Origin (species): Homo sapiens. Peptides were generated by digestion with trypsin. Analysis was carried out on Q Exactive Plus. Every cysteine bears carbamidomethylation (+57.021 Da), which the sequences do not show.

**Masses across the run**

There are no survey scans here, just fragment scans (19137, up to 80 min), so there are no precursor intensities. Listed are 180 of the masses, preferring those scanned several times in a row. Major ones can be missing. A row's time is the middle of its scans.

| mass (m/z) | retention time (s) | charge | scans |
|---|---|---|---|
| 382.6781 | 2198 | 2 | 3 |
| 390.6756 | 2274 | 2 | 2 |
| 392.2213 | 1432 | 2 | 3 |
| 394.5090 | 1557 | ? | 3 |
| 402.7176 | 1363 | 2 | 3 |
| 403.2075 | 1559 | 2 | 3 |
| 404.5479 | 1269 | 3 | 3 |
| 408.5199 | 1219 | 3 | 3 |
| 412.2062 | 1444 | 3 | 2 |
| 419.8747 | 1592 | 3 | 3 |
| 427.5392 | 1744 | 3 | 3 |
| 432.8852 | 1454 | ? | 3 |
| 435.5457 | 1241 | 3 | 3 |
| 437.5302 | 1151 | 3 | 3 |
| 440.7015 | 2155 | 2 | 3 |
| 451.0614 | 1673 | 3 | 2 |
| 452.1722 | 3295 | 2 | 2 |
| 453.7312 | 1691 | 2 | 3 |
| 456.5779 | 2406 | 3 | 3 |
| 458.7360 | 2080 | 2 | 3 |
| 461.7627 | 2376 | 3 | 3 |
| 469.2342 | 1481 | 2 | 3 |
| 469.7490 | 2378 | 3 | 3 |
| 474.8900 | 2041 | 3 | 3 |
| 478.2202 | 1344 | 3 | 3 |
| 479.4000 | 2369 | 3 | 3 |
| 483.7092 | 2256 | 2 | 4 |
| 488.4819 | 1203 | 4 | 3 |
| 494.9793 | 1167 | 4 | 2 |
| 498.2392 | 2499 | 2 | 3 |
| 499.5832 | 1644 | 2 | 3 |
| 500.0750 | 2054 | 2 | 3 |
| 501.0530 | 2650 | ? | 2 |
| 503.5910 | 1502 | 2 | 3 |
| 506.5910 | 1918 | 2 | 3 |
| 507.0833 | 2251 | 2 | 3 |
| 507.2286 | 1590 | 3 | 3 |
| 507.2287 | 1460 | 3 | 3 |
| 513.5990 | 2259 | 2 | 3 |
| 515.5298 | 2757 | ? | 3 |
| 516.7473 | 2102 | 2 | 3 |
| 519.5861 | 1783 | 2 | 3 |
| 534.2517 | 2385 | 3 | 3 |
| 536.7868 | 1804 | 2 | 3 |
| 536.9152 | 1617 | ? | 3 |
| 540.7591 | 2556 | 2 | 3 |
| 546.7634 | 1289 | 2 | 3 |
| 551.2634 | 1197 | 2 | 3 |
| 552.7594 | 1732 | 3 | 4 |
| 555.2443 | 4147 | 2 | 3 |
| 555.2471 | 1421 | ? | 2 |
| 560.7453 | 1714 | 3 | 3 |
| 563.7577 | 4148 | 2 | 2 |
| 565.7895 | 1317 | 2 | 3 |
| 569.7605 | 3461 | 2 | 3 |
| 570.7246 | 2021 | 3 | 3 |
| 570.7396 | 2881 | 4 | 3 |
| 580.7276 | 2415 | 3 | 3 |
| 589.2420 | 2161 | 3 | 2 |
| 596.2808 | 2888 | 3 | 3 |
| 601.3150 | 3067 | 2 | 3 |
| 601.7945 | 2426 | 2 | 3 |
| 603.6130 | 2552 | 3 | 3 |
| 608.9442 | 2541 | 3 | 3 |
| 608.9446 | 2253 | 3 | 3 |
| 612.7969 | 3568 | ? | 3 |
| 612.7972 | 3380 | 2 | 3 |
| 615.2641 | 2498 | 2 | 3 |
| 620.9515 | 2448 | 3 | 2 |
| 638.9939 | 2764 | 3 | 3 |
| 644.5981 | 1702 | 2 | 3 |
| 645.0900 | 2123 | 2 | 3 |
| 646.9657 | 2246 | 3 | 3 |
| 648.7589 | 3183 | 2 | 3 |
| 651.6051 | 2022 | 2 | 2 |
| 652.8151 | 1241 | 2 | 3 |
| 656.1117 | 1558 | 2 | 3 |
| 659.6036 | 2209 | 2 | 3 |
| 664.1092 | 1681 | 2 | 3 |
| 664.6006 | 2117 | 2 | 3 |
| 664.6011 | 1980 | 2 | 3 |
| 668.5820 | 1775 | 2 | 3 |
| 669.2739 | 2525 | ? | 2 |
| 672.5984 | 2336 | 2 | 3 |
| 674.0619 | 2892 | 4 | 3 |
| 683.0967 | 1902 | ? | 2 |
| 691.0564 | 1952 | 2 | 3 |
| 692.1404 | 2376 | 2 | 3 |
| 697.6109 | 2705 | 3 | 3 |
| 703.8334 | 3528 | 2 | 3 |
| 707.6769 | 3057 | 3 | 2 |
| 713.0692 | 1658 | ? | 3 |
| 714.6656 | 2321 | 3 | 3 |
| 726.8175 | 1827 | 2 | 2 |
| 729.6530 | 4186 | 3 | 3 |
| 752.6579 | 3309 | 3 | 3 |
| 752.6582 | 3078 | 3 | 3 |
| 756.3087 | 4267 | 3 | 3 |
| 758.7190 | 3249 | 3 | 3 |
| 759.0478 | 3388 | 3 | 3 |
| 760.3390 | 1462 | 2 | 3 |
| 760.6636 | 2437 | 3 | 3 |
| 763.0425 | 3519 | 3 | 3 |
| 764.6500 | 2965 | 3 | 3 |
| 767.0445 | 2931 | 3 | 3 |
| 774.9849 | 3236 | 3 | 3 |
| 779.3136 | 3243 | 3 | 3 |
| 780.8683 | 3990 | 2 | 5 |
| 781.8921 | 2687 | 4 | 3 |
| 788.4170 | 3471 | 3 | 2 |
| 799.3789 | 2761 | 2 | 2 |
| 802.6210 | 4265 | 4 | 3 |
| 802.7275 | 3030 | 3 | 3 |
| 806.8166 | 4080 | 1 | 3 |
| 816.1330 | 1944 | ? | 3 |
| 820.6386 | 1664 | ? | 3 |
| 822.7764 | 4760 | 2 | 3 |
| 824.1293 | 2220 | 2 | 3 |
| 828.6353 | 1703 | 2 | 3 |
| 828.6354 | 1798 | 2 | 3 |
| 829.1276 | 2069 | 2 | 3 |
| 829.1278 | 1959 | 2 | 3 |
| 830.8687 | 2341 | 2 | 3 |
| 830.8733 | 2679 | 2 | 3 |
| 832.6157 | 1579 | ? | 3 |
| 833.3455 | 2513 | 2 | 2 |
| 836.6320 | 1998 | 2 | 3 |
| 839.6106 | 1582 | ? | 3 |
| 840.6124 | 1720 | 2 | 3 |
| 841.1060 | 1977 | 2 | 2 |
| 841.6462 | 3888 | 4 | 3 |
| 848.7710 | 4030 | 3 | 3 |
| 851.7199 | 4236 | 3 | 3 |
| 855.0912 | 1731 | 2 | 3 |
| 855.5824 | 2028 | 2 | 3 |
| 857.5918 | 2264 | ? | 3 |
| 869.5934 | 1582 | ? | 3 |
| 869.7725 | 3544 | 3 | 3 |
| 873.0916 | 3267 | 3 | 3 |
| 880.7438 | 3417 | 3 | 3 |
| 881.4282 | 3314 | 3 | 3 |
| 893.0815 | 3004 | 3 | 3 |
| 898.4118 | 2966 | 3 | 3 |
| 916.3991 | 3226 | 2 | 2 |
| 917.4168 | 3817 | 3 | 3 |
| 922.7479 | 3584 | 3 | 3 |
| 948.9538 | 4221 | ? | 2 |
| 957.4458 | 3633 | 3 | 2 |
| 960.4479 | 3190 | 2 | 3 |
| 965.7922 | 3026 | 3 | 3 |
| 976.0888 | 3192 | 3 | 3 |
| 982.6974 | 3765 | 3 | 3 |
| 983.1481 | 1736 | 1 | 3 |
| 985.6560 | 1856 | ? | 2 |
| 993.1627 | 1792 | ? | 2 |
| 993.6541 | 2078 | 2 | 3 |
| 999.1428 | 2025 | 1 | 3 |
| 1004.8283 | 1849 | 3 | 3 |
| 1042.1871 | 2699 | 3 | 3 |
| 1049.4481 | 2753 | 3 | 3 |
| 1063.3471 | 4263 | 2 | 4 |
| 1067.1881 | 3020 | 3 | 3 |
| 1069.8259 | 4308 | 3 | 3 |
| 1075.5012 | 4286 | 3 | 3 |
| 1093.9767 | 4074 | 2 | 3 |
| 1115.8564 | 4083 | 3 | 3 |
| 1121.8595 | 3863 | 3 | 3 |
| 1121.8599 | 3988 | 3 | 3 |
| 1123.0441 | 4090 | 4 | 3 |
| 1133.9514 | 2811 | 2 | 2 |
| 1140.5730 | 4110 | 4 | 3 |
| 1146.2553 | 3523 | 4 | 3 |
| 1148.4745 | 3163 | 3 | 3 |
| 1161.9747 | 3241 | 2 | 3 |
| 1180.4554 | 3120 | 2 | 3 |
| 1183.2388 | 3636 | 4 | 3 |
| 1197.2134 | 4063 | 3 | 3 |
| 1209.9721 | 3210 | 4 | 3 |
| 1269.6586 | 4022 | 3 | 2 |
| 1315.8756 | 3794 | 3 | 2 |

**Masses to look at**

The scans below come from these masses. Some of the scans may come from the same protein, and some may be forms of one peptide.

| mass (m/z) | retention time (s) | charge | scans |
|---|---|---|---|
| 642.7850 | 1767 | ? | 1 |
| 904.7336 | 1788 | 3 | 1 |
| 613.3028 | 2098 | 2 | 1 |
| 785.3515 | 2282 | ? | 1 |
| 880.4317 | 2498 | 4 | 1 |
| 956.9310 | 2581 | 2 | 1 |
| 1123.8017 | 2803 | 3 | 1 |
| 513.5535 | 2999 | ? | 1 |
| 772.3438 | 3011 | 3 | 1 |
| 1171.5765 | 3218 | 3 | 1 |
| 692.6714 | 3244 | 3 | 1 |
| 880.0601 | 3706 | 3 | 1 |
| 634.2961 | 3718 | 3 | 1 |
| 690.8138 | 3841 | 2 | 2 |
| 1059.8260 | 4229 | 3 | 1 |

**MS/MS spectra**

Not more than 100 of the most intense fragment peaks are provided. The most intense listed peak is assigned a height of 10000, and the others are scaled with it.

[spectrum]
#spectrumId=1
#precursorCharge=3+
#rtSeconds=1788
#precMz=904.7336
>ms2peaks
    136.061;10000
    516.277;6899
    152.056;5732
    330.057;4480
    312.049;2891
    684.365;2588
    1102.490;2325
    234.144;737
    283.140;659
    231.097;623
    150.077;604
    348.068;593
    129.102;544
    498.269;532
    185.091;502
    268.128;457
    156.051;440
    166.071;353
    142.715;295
Putative IDs:
1) TEIKEEEDQPSTSATQSS[+79.9663]PAPGQSK - 0.35
2) TEIKEEEDQPSTSATQS[+79.9663]SPAPGQSK - 0.10
Matched peaks, taking the likeliest candidate: y2 234.144 | y5 516.277 | y7 684.365 | b2 231.097 | b9 1102.490 | y1-H2O 129.102 | y5-H2O 498.269 | int PGQ 283.140

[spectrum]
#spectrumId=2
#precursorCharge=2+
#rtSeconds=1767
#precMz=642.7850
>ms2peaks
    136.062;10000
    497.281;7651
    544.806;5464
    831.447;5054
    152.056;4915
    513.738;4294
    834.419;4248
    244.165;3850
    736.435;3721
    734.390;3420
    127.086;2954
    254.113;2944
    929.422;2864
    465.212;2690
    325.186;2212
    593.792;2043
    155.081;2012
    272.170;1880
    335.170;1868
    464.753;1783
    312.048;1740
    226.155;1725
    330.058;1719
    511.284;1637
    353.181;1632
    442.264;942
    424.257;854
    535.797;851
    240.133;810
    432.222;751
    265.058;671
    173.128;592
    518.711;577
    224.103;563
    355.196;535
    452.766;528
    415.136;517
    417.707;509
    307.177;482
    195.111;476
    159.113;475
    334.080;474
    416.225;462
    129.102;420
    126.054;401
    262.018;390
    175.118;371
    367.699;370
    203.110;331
Putative IDs:
1) S[+79.9663]PSVPKS[+79.9663]PTPK - 0.90
2) S[+79.9663]PSVPKSPT[+79.9663]PK - 0.10
Matched peaks, taking the likeliest candidate: y2 244.165 | y4 442.264 | y7 834.419 | y7(2+) 417.707 | b2 265.058 | y1-H2O 129.102 | y2-H2O 226.155 | y4-H2O 424.257 | y5-H3PO4 511.284 | y7-H3PO4 736.435 | b3-H3PO4 254.113 | b3-H2O 334.080 | b4-H3PO4 353.181 | precursor-H3PO4(2+) 593.792

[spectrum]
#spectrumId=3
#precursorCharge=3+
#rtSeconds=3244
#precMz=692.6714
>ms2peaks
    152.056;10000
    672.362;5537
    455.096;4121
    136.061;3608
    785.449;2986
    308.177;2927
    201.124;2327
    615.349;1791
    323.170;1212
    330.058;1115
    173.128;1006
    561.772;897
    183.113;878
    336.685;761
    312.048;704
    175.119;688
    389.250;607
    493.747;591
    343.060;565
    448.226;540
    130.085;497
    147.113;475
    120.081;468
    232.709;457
Putative IDs:
1) Q[+0.9840]VSASELHTS[+79.9663]GILGPETLR - 0.80
Matched peaks: y1 175.119 | y3 389.250 | y5 615.349 | y5(2+) 308.177 | y6 672.362 | y6(2+) 336.685 | y7 785.449 | y10(2+) 561.772 | a2 201.124

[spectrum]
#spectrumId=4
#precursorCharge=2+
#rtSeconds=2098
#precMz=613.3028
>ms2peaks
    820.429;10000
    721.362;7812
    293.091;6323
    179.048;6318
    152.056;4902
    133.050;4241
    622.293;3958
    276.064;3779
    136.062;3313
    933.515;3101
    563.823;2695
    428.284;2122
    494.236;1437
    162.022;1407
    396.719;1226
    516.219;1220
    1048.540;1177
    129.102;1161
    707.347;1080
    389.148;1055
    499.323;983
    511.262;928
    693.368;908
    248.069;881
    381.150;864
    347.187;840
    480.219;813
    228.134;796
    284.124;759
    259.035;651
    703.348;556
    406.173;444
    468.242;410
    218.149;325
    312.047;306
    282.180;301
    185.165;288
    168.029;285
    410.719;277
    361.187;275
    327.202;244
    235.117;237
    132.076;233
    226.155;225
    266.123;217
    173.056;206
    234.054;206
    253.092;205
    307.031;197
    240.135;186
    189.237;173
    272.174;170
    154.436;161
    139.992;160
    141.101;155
Putative IDs:
1) IQDHQVVINC - 0.99
Matched peaks: y1 179.048 | y2 293.091 | y3 406.173 | b4 494.236 | b5 622.293 | b6 721.362 | b6(2+) 361.187 | b7 820.429 | b7(2+) 410.719 | b8 933.515 | y2-NH3 276.064 | y3-NH3 389.148 | b6-H2O 703.348 | a6 693.368 | int QV 228.134 | int DH 253.092 | int HQ 266.123 | int QVV 327.202 | int QDH 381.150 | int DHQV 480.219

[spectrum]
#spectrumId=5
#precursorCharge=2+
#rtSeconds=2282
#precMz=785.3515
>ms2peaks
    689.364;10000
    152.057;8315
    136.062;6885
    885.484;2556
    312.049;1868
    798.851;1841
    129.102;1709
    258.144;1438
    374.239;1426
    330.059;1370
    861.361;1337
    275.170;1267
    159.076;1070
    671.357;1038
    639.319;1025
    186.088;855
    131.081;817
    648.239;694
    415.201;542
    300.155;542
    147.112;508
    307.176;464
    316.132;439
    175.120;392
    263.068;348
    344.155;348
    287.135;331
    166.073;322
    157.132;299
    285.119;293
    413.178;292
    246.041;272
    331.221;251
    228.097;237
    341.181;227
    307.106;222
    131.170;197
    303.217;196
Putative IDs:
1) SAQGSSS[+79.9663]PVPSMVQK - 0.65
2) SAQGSS[+79.9663]SPVPSMVQK - 0.20
3) SAQGS[+79.9663]SSPVPSMVQK - 0.15
Matched peaks, taking the likeliest candidate: y1 147.112 | y2 275.170 | y3 374.239 | y6 689.364 | y8 885.484 | b2 159.076 | b3 287.135 | b4 344.155 | y1-H2O 129.102 | y2-NH3 258.144 | y6-H2O 671.357 | b5-H2O 413.178 | a2 131.081 | int QG 186.088 | int PSM 316.132 | int VPSM 415.201

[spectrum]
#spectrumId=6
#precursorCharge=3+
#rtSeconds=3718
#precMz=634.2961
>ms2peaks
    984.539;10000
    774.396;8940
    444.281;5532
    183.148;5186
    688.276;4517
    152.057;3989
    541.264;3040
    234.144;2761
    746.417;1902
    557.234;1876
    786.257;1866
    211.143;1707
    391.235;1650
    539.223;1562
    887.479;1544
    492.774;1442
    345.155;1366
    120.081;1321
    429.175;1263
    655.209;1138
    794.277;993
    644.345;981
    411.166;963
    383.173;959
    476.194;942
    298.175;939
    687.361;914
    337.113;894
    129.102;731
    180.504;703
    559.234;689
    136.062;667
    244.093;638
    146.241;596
Putative IDs:
1) ETS[+79.9663]FQMLPISNEPISK - 0.55
2) ET[+79.9663]SFQMLPISNEPISK - 0.35
Matched peaks, taking the likeliest candidate: y2 234.144 | y4 444.281 | y6 687.361 | y7 774.396 | y8 887.479 | y9 984.539 | y9(2+) 492.774 | y1-H2O 129.102 | b5-H2O 655.209 | b6-H2O 786.257 | int LP-CO 183.148 | int LP 211.143 | int NE 244.093 | int PIS 298.175 | F immonium 120.081

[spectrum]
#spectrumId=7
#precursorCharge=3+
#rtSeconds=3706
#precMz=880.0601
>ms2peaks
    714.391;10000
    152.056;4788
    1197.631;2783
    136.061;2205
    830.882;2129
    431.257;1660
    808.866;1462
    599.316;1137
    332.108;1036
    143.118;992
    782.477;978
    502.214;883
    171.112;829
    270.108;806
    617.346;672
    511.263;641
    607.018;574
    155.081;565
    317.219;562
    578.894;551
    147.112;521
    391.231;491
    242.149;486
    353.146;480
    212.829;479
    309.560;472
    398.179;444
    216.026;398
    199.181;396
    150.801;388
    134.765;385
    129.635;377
Putative IDs:
1) AVSEDVSNGSSGS[+79.9663]PSPGDTLPWNLGK - 0.40
2) AVSEDVSNGSSGSPS[+79.9663]PGDTLPWNLGK - 0.30
3) AVSEDVS[+79.9663]NGSSGSPSPGDTLPWNLGK - 0.10
4) AVSEDVSNGSS[+79.9663]GSPSPGDTLPWNLGK - 0.05
Matched peaks, taking the likeliest candidate: y1 147.112 | y3 317.219 | y4 431.257 | y5 617.346 | y6 714.391 | y11 1197.631 | y11(2+) 599.316 | b2 171.112 | b5 502.214 | a2 143.118 | int PG 155.081 | int PGD 270.108 | int SED 332.108 | int PWN 398.179 | int LPWN 511.263

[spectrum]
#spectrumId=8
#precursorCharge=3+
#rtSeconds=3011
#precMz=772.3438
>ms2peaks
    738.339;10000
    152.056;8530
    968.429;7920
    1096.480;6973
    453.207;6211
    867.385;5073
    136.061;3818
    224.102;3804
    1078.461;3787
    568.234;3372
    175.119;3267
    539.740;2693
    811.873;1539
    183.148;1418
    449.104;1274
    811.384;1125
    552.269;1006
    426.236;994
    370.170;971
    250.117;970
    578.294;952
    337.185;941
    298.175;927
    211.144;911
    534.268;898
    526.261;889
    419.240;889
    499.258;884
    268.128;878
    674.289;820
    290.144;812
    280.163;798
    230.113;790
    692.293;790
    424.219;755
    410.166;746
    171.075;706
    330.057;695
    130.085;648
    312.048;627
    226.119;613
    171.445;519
Putative IDs:
1) ST[+79.9663]PLSQPSANGVQTEGLDYDR - 0.45
2) S[+79.9663]TPLSQPSANGVQTEGLDYDR - 0.20
3) STPLS[+79.9663]QPSANGVQTEGLDYDR - 0.20
4) STPLSQPS[+79.9663]ANGVQTEGLDYDR - 0.10
Matched peaks, taking the likeliest candidate: y1 175.119 | y2 290.144 | y3 453.207 | y4 568.234 | y6 738.339 | y7 867.385 | y8 968.429 | y9 1096.480 | y15(2+) 811.384 | y9-H2O(2+) 539.740 | b2-H3PO4 171.075 | b3-H3PO4 268.128 | int PL-CO 183.148 | int PL 211.144 | int QP 226.119 | int QT 230.113 | int PLS-H2O 280.163 | int PLS 298.175 | int PSAN 370.170 | int PLSQ 426.236 | int PSANGV 526.261

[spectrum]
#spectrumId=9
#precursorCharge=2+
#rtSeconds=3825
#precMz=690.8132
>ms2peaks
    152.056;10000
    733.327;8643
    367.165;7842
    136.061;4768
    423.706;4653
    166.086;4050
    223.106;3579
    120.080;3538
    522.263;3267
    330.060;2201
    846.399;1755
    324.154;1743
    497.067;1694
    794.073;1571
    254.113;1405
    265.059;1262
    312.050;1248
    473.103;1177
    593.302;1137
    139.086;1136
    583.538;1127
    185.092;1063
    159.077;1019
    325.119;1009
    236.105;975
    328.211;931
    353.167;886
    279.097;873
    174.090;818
Putative IDs:
1) S[+79.9663]PSAGDVHILTGF - 0.85
2) SPS[+79.9663]AGDVHILTGF - 0.10
Matched peaks, taking the likeliest candidate: y1 166.086 | y2 223.106 | y3 324.154 | b2 265.059 | b3-H3PO4 254.113 | b8-H3PO4 733.327 | b8-H3PO4(2+) 367.165 | b9-H3PO4 846.399 | b9-H3PO4(2+) 423.706 | int SA 159.077 | int PS 185.092 | F immonium 120.080

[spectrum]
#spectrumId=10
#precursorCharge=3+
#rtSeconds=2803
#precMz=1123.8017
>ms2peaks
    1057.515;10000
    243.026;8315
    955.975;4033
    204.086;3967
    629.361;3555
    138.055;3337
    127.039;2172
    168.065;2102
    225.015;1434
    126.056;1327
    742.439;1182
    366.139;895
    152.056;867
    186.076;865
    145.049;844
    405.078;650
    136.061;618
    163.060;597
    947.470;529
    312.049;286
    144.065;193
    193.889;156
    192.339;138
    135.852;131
Putative IDs: unidentified

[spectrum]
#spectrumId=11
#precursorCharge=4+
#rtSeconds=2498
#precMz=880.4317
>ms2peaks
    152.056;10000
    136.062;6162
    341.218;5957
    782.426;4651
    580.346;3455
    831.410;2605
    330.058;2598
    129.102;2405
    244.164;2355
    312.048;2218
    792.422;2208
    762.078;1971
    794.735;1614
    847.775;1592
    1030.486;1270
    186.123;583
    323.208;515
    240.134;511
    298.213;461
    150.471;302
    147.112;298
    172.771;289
Putative IDs:
1) GSIDREDGSLQGPIGNQHIY[+79.9663]QPVGKPDPAAPPK - 0.40
2) GS[+79.9663]IDREDGSLQGPIGNQHIYQPVGKPDPAAPPK - 0.10
3) GSIDREDGS[+79.9663]LQGPIGNQHIYQPVGKPDPAAPPK - 0.10
Matched peaks, taking the likeliest candidate: y1 147.112 | y2 244.164 | y3 341.218 | y6 580.346 | y8 792.422 | b10 1030.486 | y1-H2O 129.102 | y3-H2O 323.208 | b3-H2O 240.134

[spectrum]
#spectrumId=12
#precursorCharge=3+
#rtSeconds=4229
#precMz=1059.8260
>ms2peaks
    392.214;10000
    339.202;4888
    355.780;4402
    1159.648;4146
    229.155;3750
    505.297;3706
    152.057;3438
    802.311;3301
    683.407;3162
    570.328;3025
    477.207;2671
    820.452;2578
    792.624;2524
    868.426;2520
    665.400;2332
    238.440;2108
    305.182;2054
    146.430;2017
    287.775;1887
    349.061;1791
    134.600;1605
Putative IDs: unassigned

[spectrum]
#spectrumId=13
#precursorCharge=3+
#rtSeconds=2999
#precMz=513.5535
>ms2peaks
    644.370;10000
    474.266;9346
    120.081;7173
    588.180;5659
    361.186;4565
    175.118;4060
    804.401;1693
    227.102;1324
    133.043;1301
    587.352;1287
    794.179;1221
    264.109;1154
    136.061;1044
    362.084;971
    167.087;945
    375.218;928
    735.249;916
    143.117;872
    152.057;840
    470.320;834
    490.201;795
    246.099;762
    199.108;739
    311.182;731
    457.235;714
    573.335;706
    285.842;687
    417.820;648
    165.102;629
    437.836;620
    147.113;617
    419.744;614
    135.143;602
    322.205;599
Putative IDs:
1) HGS[+79.9663]PEFCGILGER - 0.99
Matched peaks: y1 175.118 | y3 361.186 | y4 474.266 | y5 587.352 | y6 644.370 | y7 804.401 | b3 362.084 | b5 588.180 | b6 735.249 | y4-NH3 457.235 | b3-H3PO4 264.109 | b5-H3PO4 490.201 | int PE-CO 199.108 | int PE 227.102 | F immonium 120.081 | C(cam) immonium 133.043

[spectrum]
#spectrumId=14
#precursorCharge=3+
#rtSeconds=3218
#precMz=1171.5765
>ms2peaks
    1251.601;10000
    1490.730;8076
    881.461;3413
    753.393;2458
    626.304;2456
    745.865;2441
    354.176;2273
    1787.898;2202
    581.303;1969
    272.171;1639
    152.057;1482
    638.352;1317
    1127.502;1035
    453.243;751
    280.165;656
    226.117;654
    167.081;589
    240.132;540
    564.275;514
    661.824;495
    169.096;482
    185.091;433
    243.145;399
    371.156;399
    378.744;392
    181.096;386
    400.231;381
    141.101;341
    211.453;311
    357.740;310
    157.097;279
Putative IDs:
1) QTPT[+79.9663]PPTTQLPQQVQPSLPAAPSADQPQQQPR - 0.40
2) QT[+79.9663]PTPPTTQLPQQVQPSLPAAPSADQPQQQPR - 0.35
3) QTPTPPTT[+79.9663]QLPQQVQPSLPAAPSADQPQQQPR - 0.05
4) QTPTPPT[+79.9663]TQLPQQVQPSLPAAPSADQPQQQPR - 0.05
Matched peaks, taking the likeliest candidate: y2 272.171 | y3 400.231 | y6 753.393 | y7 881.461 | y11 1251.601 | y11(2+) 626.304 | y12(2+) 661.824 | y14 1490.730 | y14(2+) 745.865 | y17 1787.898 | b10-H2O 1127.502 | int PA-CO 141.101 | int PS-CO 157.097 | int PS-H2O 167.081 | int PA 169.096 | int PS 185.091 | int PQ 226.117 | int PAA 240.132 | int PQQ 354.176 | int PSAD 371.156 | int PQQV 453.243 | int PQQVQ 581.303 | int PPTTQL 638.352

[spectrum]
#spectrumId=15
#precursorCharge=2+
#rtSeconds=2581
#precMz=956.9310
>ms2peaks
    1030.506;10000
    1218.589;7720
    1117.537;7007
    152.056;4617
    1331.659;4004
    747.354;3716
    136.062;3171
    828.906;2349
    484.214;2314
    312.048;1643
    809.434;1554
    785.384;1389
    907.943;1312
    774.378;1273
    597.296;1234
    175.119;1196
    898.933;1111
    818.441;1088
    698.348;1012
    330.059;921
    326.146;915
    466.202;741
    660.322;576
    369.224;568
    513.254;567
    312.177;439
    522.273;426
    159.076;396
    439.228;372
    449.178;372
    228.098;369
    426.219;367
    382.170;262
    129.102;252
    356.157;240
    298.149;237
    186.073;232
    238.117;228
Putative IDs:
1) SAS[+79.9663]QGALTSPSVSFSNHR - 0.98
Matched peaks: y1 175.119 | y2 312.177 | y3 426.219 | y4 513.254 | y5 660.322 | y6 747.354 | y9 1030.506 | y10 1117.537 | y11 1218.589 | y12 1331.659 | b2 159.076 | y16-H3PO4(2+) 828.906 | b3-H3PO4 228.098 | b4-H3PO4 356.157 | b6-H3PO4 484.214 | b7-H3PO4 597.296 | b8-H3PO4 698.348 | b9-H3PO4 785.384 | precursor-H3PO4(2+) 907.943

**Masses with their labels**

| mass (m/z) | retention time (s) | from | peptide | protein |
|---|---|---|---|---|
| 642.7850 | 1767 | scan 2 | S[+79.9663]PSVPKS[+79.9663]PTPK (site uncertain) | PARVA |
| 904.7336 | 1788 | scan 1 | TEIKEEEDQPSTSATQSS[+79.9663]PAPGQSK (only a guess) | EP300, if the peptide is right |
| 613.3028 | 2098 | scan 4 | IQDHQVVINC | ENAH |
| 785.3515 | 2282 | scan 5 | SAQGSSS[+79.9663]PVPSMVQK (site uncertain) | NUP214 |
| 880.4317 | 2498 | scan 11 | GSIDREDGSLQGPIGNQHIY[+79.9663]QPVGKPDPAAPPK (only a guess) | PTK2, if the peptide is right |
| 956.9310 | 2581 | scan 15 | SAS[+79.9663]QGALTSPSVSFSNHR | ARHGAP21 |
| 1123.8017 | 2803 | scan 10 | unlabelled | - |
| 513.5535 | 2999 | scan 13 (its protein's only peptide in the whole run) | HGS[+79.9663]PEFCGILGER | SHB (rests on one peptide) |
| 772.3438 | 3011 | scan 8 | ST[+79.9663]PLSQPSANGVQTEGLDYDR (site uncertain) | ENAH |
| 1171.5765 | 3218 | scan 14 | QTPT[+79.9663]PPTTQLPQQVQPSLPAAPSADQPQQQPR (site uncertain) | EP300 |
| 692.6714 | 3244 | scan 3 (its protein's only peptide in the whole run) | Q[+0.9840]VSASELHTS[+79.9663]GILGPETLR (uncertain) | EPPK1, if the peptide is right (rests on one peptide) |
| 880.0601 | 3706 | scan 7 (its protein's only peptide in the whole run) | AVSEDVSNGSSGS[+79.9663]PSPGDTLPWNLGK (site uncertain) | PLEC (or a close relative) (rests on one peptide) |
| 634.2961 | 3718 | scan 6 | ETS[+79.9663]FQMLPISNEPISK (site uncertain) | FLRT3 |
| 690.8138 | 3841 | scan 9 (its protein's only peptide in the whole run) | S[+79.9663]PSAGDVHILTGF (site uncertain) | INPP5F (rests on one peptide) |
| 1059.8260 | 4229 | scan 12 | unlabelled | - |

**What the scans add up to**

- Scans 4 and 8: 2 peptides of Protein enabled homolog (ENAH, Q8N8S7). These scans cover residues 53-62 and 537-557 of its 591 residues.